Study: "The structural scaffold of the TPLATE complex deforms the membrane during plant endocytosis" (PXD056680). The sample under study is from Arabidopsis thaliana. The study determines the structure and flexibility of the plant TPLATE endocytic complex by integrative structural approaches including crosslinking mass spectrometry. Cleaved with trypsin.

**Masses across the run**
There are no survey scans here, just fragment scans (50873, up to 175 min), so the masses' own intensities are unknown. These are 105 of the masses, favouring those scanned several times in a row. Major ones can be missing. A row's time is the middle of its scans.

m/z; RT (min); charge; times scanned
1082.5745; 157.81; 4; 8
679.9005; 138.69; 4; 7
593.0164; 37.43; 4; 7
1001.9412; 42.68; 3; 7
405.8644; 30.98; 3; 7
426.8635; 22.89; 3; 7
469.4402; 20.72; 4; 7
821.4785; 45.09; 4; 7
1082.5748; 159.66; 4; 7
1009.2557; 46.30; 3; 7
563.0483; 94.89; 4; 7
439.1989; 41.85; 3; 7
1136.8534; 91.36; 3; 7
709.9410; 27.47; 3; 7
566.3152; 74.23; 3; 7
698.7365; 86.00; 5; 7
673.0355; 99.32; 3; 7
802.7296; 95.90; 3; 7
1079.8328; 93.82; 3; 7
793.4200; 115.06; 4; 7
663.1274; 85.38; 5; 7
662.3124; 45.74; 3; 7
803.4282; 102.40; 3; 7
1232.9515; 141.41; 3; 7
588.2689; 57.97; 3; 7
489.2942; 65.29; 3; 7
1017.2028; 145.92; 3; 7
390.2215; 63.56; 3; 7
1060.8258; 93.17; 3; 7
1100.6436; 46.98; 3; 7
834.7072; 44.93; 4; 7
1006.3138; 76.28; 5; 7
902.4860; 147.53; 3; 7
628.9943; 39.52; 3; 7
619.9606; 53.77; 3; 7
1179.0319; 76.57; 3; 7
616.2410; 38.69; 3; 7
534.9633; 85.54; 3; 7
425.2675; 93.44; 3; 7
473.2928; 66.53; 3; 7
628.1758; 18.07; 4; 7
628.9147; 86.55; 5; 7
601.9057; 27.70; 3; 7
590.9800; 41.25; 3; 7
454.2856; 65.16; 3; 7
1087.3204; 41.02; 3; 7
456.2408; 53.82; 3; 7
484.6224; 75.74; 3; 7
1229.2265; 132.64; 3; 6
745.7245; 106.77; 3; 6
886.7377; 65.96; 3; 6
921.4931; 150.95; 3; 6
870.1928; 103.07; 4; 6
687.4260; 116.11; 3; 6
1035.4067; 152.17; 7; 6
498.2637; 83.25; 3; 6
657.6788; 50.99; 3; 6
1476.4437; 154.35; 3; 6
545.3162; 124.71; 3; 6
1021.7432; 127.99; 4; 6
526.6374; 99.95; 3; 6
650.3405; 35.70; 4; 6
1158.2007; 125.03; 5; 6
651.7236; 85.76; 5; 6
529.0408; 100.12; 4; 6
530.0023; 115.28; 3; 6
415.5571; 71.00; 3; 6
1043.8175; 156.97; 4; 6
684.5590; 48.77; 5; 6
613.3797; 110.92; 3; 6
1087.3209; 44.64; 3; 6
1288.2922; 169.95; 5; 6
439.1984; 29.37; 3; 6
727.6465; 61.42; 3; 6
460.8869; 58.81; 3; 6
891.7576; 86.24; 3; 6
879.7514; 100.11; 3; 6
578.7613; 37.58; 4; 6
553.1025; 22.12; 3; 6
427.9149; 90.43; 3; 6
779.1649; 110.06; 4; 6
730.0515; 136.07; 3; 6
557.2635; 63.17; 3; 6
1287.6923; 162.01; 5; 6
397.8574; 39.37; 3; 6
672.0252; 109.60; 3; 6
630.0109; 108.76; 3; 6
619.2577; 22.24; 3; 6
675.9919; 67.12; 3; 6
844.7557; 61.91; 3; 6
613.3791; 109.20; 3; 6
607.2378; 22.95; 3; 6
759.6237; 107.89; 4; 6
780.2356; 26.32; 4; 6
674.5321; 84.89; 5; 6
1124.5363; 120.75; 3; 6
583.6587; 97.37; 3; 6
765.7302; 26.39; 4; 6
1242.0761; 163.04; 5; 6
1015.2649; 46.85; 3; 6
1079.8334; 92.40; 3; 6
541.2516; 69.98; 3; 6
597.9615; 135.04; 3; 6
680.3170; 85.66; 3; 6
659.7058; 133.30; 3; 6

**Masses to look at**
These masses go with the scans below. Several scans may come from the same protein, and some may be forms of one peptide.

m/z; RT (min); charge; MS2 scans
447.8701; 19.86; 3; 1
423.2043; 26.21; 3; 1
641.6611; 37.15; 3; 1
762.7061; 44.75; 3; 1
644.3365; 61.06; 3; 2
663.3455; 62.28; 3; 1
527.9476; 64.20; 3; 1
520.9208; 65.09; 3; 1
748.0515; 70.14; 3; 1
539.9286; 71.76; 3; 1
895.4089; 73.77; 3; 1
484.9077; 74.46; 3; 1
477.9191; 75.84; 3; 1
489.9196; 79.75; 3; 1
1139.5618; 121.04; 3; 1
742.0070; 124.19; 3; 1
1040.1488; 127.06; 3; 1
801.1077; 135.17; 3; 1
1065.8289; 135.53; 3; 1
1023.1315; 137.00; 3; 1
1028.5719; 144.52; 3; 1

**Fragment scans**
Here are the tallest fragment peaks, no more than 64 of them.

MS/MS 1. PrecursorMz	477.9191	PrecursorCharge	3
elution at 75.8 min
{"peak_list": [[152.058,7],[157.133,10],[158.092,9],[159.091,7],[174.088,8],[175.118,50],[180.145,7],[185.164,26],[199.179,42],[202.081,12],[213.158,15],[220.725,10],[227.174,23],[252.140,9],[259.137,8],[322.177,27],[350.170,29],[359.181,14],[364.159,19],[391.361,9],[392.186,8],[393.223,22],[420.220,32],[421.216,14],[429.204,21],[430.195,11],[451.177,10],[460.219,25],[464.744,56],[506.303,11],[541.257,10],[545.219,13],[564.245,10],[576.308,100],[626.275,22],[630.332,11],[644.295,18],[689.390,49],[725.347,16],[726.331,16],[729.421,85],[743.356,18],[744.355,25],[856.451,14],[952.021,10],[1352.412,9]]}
Call: NSIDDVVLVGGSTR [0.99]
Fragment matches:
175.118: y1
420.220: y4
576.308: y6
689.390: y7
202.081: b2
430.195: b4
545.219: b5
644.295: b6
743.356: b7
856.451: b8
158.092: y1-NH3
259.137: y2-NH3
460.219: y5-NH3
626.275: b6-H2O
725.347: b7-H2O
726.331: b7-NH3
174.088: a2
185.164: int(VL-CO)
213.158: int(VL)

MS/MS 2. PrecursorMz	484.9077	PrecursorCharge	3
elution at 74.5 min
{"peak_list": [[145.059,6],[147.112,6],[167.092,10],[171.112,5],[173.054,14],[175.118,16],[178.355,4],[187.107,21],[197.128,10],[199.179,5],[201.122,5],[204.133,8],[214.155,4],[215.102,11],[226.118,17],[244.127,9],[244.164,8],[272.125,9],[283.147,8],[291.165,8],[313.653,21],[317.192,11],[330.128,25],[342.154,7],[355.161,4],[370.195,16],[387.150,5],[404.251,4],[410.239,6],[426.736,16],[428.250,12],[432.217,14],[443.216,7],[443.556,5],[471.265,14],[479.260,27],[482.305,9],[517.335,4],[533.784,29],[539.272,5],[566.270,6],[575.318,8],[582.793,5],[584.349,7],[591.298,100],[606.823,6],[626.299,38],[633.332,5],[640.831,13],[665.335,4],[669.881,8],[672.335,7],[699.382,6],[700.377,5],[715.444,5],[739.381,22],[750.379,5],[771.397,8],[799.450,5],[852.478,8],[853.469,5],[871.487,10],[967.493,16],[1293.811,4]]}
Call: DGVDVDLLH(cam)DAAR [0.90]
Fragment matches:
175.118: y1
317.192: y3
432.217: y4
626.299: y5
313.653: y5^2
739.381: y6
370.195: y6^2
426.736: y7^2
967.493: y8
533.784: y9^2
591.298: y10^2
640.831: y11^2
173.054: b2
272.125: b3
387.150: b4
145.059: a2
244.127: a3
187.107: int(VD-CO)
215.102: int(VD)
330.128: int(DVD)

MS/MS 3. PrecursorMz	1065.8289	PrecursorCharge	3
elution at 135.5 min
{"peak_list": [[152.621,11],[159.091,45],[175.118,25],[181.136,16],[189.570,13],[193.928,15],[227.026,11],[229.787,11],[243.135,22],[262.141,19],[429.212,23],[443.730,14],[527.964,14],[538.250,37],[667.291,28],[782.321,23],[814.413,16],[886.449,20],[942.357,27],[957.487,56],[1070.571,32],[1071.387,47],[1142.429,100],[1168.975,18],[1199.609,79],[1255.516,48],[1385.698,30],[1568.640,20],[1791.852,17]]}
Call: KIEDSIEAAIEWLEANQLAEC(cam)DEFEDK [0.99]
Fragment matches:
262.141: y2
538.250: y4
667.291: y5
782.321: y6
942.357: y7
1071.387: y8
1142.429: y9
1255.516: y10
1568.640: y13
886.449: b8
443.730: b8^2
957.487: b9
1070.571: b10
1199.609: b11
1385.698: b12
814.413: b14^2
243.135: int(IE)
429.212: int(IEW)
159.091: imm W

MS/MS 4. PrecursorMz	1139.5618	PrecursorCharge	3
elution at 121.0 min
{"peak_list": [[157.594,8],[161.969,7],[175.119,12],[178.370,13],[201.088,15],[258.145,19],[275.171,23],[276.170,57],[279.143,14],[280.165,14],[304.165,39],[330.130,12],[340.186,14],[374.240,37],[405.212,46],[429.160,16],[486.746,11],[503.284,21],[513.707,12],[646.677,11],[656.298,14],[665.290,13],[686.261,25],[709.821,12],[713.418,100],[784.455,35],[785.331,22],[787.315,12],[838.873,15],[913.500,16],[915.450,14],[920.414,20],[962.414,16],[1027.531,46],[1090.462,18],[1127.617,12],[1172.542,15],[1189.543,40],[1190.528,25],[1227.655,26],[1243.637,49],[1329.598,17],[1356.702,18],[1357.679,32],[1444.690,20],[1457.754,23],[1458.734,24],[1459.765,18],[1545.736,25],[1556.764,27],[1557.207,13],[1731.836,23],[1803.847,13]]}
Call: (cam)-VFTPSEDEQVSAAEEALVTETVNEAPIEVQK [0.70]
Fragment matches:
275.171: y2
374.240: y3
503.284: y4
713.418: y6
784.455: y7
913.500: y8
1027.531: y9
1227.655: y11
1356.702: y12
1457.754: y13
304.165: b2
405.212: b3
962.414: b8
1090.462: b9
1189.543: b10
258.145: y2-NH3
1329.598: b12-H2O
276.170: a2
201.088: int(AE)
330.130: int(AEE)
340.186: int(PIE)
429.160: int(PSED)
686.261: int(PSEDEQ)

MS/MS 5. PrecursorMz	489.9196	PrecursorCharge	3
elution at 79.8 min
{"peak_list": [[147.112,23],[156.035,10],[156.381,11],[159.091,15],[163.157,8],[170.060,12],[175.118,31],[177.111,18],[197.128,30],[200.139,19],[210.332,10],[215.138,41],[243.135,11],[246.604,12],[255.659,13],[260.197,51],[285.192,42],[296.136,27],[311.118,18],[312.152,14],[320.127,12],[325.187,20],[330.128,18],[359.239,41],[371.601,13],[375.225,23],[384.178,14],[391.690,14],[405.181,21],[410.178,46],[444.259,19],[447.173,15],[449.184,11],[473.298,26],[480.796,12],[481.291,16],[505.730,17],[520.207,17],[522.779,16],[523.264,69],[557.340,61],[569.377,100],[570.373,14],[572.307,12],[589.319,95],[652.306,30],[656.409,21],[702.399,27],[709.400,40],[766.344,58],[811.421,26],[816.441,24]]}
Call: (cam)-THNLENLVDDLK [0.55]; or TH(cam)NLENLVDDLK [0.20]
These differ only in where the modification sits.
Fragment matches (top candidate):
147.112: y1
260.197: y2
375.225: y3
589.319: y5
702.399: y6
816.441: y7
296.136: b2
410.178: b3
523.264: b4
652.306: b5
766.344: b6
330.128: int(VDD)

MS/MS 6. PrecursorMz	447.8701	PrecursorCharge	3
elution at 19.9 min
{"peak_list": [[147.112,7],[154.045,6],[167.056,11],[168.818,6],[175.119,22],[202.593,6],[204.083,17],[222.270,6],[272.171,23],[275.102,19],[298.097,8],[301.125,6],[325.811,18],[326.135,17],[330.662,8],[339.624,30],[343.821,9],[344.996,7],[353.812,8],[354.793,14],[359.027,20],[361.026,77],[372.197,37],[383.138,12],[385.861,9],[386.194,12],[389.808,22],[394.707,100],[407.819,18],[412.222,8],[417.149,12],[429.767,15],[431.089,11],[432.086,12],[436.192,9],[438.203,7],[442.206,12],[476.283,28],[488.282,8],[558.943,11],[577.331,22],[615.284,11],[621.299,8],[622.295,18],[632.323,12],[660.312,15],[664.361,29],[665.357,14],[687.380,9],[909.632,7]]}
Call: HC(cam)HNESTSTLR [0.99]
Fragment matches:
175.119: y1
476.283: y4
577.331: y5
664.361: y6
298.097: b2
275.102: b4^2
339.624: b5^2
383.138: b6^2
417.149: b3-H2O

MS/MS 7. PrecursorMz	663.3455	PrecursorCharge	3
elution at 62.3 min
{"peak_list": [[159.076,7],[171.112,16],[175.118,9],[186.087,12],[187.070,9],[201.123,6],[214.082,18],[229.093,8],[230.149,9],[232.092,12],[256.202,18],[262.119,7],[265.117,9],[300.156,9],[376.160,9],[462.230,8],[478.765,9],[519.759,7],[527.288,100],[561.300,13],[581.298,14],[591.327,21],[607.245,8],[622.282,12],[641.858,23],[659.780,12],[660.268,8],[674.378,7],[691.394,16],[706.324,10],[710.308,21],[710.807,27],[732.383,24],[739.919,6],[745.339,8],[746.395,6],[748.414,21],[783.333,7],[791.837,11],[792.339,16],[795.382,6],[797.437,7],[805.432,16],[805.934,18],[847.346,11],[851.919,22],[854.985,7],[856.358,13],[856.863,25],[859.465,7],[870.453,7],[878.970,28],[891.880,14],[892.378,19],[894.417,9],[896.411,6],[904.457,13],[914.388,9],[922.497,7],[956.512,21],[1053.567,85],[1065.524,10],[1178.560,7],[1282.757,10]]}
Call: (cam)-SSFNNVTKPPGQIVEASR [0.80]
Fragment matches:
175.118: y1
462.230: y4
561.300: y5
674.378: y6
859.465: y8
956.512: y9
478.765: y9^2
1053.567: y10
527.288: y10^2
591.327: y11^2
641.858: y12^2
691.394: y13^2
748.414: y14^2
805.432: y15^2
878.970: y16^2
922.497: y17^2
232.092: b2
607.245: b5
706.324: b6
870.453: y16-NH3^2
214.082: b2-H2O
159.076: int(AS)
186.087: int(GQ)
201.123: int(VT)
229.093: int(NN)
230.149: int(TK)
262.119: int(FN)
300.156: int(VEA)
376.160: int(FNN)
805.934: y15^2+i

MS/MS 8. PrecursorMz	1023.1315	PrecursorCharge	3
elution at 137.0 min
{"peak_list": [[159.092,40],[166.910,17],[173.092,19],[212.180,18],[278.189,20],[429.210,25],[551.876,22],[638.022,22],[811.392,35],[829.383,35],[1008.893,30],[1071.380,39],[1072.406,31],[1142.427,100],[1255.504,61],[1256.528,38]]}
Relative to scan 3, the neutral mass is about 128.09 Da lighter. Shared peaks include scan 3's y8, y9 and y10. Shifted by that mass: that scan's b9 to 829.383 (b8 here).
Call: IEDSIEAAIEWLEANQLAEC(cam)DEFEDK [0.60]
Fragment matches:
1071.380: y8
1142.427: y9
1255.504: y10
829.383: b8
811.392: b8-H2O
429.210: int(IEW)
159.092: imm W

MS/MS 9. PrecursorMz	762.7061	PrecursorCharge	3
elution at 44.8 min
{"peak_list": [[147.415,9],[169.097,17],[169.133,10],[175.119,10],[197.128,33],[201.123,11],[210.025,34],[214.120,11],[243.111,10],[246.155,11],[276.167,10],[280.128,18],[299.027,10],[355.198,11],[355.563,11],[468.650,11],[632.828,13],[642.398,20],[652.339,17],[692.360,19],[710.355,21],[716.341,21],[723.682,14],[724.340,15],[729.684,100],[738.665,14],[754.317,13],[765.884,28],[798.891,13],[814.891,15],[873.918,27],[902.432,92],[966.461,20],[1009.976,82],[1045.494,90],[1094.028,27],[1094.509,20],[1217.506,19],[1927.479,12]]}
Call: VPASQGSEVESSVGGGSAQRPGSR [0.90]
Fragment matches:
175.119: y1
765.884: y16^2
873.918: y18^2
902.432: y19^2
966.461: y20^2
1009.976: y21^2
1045.494: y22^2
1094.028: y23^2
729.684: y23^3
197.128: b2
355.198: b4
169.133: a2
169.097: int(PA)
214.120: int(VGG)

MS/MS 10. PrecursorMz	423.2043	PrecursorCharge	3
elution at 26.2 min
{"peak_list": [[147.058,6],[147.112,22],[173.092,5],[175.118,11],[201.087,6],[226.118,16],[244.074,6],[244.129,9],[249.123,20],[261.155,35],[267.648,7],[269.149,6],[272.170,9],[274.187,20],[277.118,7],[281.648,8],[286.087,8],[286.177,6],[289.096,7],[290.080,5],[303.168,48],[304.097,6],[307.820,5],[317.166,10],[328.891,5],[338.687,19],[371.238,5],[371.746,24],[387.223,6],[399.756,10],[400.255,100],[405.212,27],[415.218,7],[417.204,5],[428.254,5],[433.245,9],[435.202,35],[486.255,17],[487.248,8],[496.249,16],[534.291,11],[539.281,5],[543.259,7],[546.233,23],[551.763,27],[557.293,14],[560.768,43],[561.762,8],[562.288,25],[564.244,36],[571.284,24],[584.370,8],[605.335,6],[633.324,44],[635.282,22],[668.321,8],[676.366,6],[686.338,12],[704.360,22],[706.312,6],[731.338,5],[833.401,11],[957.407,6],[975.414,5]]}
Call: FEC(cam)VVANAETK [0.60]
Fragment matches:
147.112: y1
562.288: y5
281.648: y5^2
633.324: y6
317.166: y6^2
496.249: y9^2
560.768: y10^2
277.118: b2
635.282: b5
706.312: b6
487.248: y9-H2O^2
551.763: y10-H2O^2
249.123: a2
417.204: parent-H2O^3

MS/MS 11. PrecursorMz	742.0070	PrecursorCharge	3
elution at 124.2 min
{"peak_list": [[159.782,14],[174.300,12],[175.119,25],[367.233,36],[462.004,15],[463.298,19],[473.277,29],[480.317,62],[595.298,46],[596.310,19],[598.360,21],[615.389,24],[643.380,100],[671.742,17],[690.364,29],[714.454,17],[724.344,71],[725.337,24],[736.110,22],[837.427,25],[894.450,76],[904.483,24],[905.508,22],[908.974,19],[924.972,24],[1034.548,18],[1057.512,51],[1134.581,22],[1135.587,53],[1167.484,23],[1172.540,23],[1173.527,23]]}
Call: FALEDAAGNYDYGLEC(cam)LFR [0.90]
Fragment matches:
175.119: y1
595.298: y4
724.344: y5
837.427: y6
894.450: y7
1057.512: y8
1172.540: y9
1167.484: b11

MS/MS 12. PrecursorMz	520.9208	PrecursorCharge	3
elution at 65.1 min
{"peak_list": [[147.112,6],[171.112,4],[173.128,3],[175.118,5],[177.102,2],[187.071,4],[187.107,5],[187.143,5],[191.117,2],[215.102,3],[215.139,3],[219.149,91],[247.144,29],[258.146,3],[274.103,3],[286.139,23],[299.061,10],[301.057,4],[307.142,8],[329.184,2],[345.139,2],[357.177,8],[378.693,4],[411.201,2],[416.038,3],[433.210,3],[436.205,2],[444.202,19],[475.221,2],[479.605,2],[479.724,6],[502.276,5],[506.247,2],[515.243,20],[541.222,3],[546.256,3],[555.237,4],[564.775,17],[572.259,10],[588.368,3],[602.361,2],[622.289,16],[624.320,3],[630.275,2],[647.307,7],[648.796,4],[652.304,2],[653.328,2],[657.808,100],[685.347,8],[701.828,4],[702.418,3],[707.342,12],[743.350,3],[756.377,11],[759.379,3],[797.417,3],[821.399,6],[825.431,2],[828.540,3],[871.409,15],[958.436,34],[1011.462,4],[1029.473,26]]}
Call: FVADVASDALQHC(cam)K [0.99]
Fragment matches:
147.112: y1
307.142: y2
444.202: y3
572.259: y4
685.347: y5
756.377: y6
378.693: y6^2
871.409: y7
436.205: y7^2
958.436: y8
479.724: y8^2
1029.473: y9
515.243: y9^2
564.775: y10^2
622.289: y11^2
657.808: y12^2
707.342: y13^2
247.144: b2
433.210: b4
555.237: y4-NH3
1011.462: y9-H2O
648.796: y12-H2O^2
219.149: a2
171.112: int(VA)
187.071: int(AD)
187.107: int(DV-CO)
215.102: int(DV)
258.146: int(VAS)
274.103: int(ASD)
286.139: int(VAD)
345.139: int(ASDA)
357.177: int(ADVA)

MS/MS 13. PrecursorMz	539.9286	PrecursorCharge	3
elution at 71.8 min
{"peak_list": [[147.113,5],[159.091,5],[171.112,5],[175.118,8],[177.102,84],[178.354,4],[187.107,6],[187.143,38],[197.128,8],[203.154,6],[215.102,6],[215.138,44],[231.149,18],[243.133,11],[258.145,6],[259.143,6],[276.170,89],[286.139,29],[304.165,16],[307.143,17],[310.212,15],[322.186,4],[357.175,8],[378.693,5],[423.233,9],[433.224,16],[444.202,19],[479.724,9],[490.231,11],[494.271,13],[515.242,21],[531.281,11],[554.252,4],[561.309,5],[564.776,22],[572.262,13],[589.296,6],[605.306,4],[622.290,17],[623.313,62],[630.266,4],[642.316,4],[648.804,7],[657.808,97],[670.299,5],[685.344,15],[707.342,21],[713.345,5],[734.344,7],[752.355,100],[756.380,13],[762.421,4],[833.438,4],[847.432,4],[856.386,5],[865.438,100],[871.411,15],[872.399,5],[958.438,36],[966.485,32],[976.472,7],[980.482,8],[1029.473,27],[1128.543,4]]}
Compared with scan 12, this peptide measures about 57.02 Da heavier. The peaks in common include that scan's y8, y8^2, y9, y9^2, y10^2, y11^2, y12^2 and y13^2. Shifted by that mass: scan 12's b2 to 304.165, b4 to 490.231.
Call: (cam)-FVADVASDALQHC(cam)K [0.80]
Fragment matches:
147.113: y1
307.143: y2
444.202: y3
572.262: y4
685.344: y5
756.380: y6
378.693: y6^2
871.411: y7
958.438: y8
479.724: y8^2
1029.473: y9
515.242: y9^2
1128.543: y10
564.776: y10^2
622.290: y11^2
657.808: y12^2
707.342: y13^2
304.165: b2
490.231: b4
589.296: b5
554.252: y4-H2O
648.804: y12-H2O^2
177.102: a1
276.170: a2
171.112: int(VA)
187.107: int(DV-CO)
215.102: int(DV)
258.145: int(VAS)
286.139: int(VAD)
357.175: int(ADVA)

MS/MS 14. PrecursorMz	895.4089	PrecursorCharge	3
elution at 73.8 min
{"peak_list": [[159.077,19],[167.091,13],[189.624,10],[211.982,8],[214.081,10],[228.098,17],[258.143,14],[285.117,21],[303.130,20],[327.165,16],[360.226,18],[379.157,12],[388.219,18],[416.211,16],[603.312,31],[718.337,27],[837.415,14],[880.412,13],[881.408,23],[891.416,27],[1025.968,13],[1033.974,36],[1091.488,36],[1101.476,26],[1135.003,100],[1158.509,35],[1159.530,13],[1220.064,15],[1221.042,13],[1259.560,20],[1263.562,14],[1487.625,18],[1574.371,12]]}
Call: ASSGLSDGSAAH(cam)VDLTGGYYDAGDNVK [0.60]; or ASSGLSDGSAAHVD(cam)LTGGYYDAGDNVK [0.05]
These differ only in where the modification sits.
Fragment matches (top candidate):
360.226: y3
603.312: y6
718.337: y7
881.408: y8
1101.476: y10
1158.509: y11
1259.560: y12
1033.974: y20^2
1091.488: y21^2
1135.003: y22^2
1220.064: y24^2
1263.562: y25^2
159.077: b2
303.130: b4
416.211: b5
228.098: b3-H2O
285.117: b4-H2O
388.219: a5
258.143: int(SGL)

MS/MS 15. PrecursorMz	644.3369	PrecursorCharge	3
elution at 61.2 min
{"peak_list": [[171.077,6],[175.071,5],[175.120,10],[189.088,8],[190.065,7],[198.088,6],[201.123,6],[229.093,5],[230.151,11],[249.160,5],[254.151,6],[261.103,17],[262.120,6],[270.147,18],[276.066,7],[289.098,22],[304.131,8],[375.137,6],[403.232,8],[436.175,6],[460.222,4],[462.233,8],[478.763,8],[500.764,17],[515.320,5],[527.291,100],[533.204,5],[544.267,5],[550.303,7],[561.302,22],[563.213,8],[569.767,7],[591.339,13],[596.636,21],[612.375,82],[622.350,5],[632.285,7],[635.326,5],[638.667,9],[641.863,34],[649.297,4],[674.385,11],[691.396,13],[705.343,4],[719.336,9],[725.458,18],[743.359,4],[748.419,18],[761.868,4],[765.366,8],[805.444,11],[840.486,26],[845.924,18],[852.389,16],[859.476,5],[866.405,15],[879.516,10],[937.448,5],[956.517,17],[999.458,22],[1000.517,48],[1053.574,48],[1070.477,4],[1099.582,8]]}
Call: SSFNNVTKPPGQIVEASR [0.99]
Fragment matches:
175.120: y1
462.233: y4
561.302: y5
674.385: y6
956.517: y9
478.763: y9^2
1053.574: y10
527.291: y10^2
591.339: y11^2
641.863: y12^2
691.396: y13^2
748.419: y14^2
805.444: y15^2
175.071: b2
649.297: b6
304.131: b3-H2O
533.204: b5-NH3
638.667: parent-NH3^3
201.123: int(VT)
229.093: int(NN)
230.151: int(TK)
262.120: int(FN)

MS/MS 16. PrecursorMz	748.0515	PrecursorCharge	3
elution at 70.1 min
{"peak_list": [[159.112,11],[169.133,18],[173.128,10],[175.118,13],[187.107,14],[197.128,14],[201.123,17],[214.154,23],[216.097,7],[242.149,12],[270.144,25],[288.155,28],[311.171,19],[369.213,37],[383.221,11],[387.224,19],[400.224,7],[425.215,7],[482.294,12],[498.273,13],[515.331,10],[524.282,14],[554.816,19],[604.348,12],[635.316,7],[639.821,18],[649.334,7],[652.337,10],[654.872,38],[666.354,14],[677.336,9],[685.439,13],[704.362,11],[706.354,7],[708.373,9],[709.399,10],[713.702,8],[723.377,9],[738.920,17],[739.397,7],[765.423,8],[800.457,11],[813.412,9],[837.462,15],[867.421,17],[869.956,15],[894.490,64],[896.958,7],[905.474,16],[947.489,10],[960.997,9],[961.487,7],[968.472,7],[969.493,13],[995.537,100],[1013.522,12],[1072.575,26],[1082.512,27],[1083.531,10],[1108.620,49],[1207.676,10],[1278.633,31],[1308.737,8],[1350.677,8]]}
Call: QIPVNNVQAPVNTYQDTAAAK [0.90]
Fragment matches:
704.362: y7
867.421: y8
968.472: y9
1082.512: y10
1278.633: y12
639.821: y12^2
242.149: b2
666.354: b6
765.423: b7
201.123: y2-NH3
425.215: y8-H2O^2
649.334: b6-NH3
947.489: b9-NH3
214.154: a2

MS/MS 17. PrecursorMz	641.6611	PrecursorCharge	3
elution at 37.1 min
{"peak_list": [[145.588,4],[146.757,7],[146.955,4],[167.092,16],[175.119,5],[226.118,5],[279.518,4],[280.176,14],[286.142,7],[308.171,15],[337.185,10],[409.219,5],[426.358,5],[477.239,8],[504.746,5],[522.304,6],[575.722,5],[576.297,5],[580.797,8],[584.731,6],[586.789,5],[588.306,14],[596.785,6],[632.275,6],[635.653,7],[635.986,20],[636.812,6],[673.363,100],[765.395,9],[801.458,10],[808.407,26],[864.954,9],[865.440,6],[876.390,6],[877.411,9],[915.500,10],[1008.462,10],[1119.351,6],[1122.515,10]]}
Call: H(cam)ITLENNENKPVTNSR [0.65]; or (cam)-HITLENNENKPVTNSR [0.25]
These differ only in where the modification sits.
Fragment matches (top candidate):
175.119: y1
477.239: y4
673.363: y6
337.185: y6^2
801.458: y7
915.500: y8
636.812: y11^2
808.407: y14^2
864.954: y15^2
308.171: b2
409.219: b3
522.304: b4
765.395: b6
504.746: b8^2
1122.515: b9
167.092: a1
280.176: a2
635.653: parent-H2O^3
635.986: parent-NH3^3

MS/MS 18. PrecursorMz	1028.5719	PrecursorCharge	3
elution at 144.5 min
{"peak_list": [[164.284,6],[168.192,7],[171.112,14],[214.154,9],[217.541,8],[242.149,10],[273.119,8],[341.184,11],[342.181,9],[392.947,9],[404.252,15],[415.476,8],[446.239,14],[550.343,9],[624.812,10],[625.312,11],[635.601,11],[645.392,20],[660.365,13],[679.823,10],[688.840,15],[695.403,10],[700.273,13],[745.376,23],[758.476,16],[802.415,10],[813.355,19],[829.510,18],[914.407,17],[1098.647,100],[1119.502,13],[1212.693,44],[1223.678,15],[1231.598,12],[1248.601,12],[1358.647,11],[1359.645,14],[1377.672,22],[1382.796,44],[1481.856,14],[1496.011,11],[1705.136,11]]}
Call: GNTGGGC(cam)LLTFGLQILVGINPTAALIQGTVK [0.90]
Fragment matches:
404.252: y4
645.392: y6
758.476: y7
829.510: y8
1098.647: y11
1212.693: y12
1382.796: y14
1481.856: y15
273.119: b3
1248.601: b13
700.273: b8-NH3
813.355: b9-NH3
914.407: b10-NH3
1358.647: b14-H2O
1359.645: b14-NH3
171.112: int(GL)
214.154: int(LQ-CO)
242.149: int(LQ)
446.239: int(FGLQ)

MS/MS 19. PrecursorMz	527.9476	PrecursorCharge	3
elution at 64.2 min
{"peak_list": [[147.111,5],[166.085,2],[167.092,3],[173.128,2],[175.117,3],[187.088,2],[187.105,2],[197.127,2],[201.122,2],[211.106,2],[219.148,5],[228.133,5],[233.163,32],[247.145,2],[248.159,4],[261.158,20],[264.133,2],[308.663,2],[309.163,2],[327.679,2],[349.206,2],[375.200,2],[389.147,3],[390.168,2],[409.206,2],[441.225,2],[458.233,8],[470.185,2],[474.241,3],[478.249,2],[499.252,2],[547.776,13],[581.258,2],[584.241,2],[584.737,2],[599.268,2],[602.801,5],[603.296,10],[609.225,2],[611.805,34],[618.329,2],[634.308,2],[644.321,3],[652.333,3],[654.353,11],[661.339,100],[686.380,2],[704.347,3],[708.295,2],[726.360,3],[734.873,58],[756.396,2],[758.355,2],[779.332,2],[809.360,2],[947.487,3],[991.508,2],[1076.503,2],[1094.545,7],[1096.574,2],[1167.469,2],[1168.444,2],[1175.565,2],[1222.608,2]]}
Call: IFVQFSRPEETTK [0.99]
Fragment matches:
147.111: y1
248.159: y2
349.206: y3
478.249: y4
704.347: y6
474.241: y8^2
1094.545: y9
547.776: y9^2
1222.608: y10
611.805: y10^2
661.339: y11^2
441.225: y11^3
734.873: y12^2
261.158: b2
602.801: y10-H2O^2
603.296: y10-NH3^2
652.333: y11-H2O^2
726.360: y12-NH3^2
618.329: b5-NH3
233.163: a2
219.148: int(FV-CO)
228.133: int(VQ)
247.145: int(FV)
375.200: int(FVQ)

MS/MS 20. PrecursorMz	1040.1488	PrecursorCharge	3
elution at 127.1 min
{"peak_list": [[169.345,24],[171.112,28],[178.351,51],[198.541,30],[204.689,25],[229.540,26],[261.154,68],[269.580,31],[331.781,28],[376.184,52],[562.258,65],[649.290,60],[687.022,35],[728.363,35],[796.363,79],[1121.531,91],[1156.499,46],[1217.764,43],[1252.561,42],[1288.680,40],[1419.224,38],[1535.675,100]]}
Call: ATNNPYYANFINSLGGGDQPDIFSWDNK [0.90]
Fragment matches:
261.154: y2
376.184: y3
562.258: y4
649.290: y5
796.363: y6
1121.531: y9
1535.675: y14
1156.499: b10
1252.561: b11-NH3
171.112: int(LG)

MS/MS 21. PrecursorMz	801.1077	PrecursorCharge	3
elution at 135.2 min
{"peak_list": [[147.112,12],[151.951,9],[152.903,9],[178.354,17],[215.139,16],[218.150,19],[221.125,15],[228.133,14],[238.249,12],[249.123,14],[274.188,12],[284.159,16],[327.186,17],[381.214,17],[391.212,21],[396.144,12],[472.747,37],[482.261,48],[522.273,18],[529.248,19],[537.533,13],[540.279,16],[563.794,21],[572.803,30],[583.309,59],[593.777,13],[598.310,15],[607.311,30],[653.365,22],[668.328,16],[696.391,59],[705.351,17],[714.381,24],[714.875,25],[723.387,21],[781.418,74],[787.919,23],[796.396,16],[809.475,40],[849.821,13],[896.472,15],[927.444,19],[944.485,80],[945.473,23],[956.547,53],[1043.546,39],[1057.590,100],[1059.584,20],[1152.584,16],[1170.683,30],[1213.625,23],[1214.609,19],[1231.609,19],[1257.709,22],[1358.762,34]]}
Call: LPQSNLQYVTSITFLLTTYAK [0.98]
Fragment matches:
147.112: y1
218.150: y2
381.214: y3
482.261: y4
583.309: y5
696.391: y6
809.475: y7
956.547: y8
1057.590: y9
1170.683: y10
1257.709: y11
1358.762: y12
540.279: b5
653.365: b6
781.418: b7
944.485: b8
1043.546: b9
522.273: b5-H2O
927.444: b8-NH3
1213.625: b11-H2O
1214.609: b11-NH3
215.139: int(IT)
228.133: int(NL)
249.123: int(TF)

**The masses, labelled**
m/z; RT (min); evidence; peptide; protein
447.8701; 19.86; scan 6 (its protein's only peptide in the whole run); HC(cam)HNESTSTLR; MIEL1 (rests on one peptide)
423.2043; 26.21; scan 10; FEC(cam)VVANAETK (uncertain); CCR4-2, if the peptide is right
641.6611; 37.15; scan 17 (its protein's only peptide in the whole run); H(cam)ITLENNENKPVTNSR (site uncertain); ECT2 (or a close relative) (rests on one peptide)
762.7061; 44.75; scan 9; VPASQGSEVESSVGGGSAQRPGSR; CYCT1-5
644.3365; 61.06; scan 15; SSFNNVTKPPGQIVEASR; HDG6
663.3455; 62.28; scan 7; (cam)-SSFNNVTKPPGQIVEASR (uncertain); HDG6, if the peptide is right
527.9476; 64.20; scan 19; IFVQFSRPEETTK; DRT111
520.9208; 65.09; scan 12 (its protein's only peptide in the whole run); FVADVASDALQHC(cam)K; TAF10 (rests on one peptide)
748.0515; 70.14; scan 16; QIPVNNVQAPVNTYQDTAAAK; Nuclear transport factor 2 (NTF2) family protein with RNA binding (RRM-RBD-RNP motifs) domain-containing protein (F4J8X6)
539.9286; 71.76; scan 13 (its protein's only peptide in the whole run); (cam)-FVADVASDALQHC(cam)K (uncertain); TAF10, if the peptide is right (rests on one peptide)
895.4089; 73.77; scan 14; ASSGLSDGSAAH(cam)VDLTGGYYDAGDNVK (uncertain); Endoglucanase (A0A5S9WTR0), if the peptide is right
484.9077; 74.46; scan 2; DGVDVDLLH(cam)DAAR; LSM2
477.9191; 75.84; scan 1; NSIDDVVLVGGSTR; HSP70-3
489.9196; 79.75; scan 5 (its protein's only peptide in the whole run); (cam)-THNLENLVDDLK (uncertain); Proline-rich receptor-like kinase, putative (DUF1421) (F4J3J5), if the peptide is right (rests on one peptide)
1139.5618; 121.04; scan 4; (cam)-VFTPSEDEQVSAAEEALVTETVNEAPIEVQK (uncertain); Nuclear transport factor 2 (NTF2) family protein with RNA binding (RRM-RBD-RNP motifs) domain-containing protein (F4J8X6), if the peptide is right
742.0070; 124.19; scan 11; FALEDAAGNYDYGLEC(cam)LFR; LARP1A
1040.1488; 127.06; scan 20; ATNNPYYANFINSLGGGDQPDIFSWDNK; Endoglucanase (A0A5S9WTR0)
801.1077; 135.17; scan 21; LPQSNLQYVTSITFLLTTYAK; Endoglucanase (A0A5S9WTR0) (or a close relative)
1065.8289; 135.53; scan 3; KIEDSIEAAIEWLEANQLAEC(cam)DEFEDK; HSP70-3
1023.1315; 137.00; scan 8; IEDSIEAAIEWLEANQLAEC(cam)DEFEDK (uncertain); HSP70-3, if the peptide is right
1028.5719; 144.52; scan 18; GNTGGGC(cam)LLTFGLQILVGINPTAALIQGTVK; HDG6

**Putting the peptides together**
- Scans 1 and 3: 2 peptides of Heat shock 70 kDa protein 3 (HSP70-3, O65719). These scans cover residues 335-348 and 575-601 of its 649 residues. Scan 8 may belong here too.
- Scans 15 and 18: 2 peptides of Homeobox-leucine zipper protein HDG6 (HDG6, Q9FVI6). These scans cover residues 255-272 and 635-665 of its 686 residues. Scan 7 may belong here too.
- Scans 20 and 21: 2 peptides of Endoglucanase (C24_LOCUS6067, A0A5S9WTR0). These scans cover residues 246-273 and 327-347 of its 484 residues. 1 of the peptides could also come from a close relative. Scan 14 may belong here too.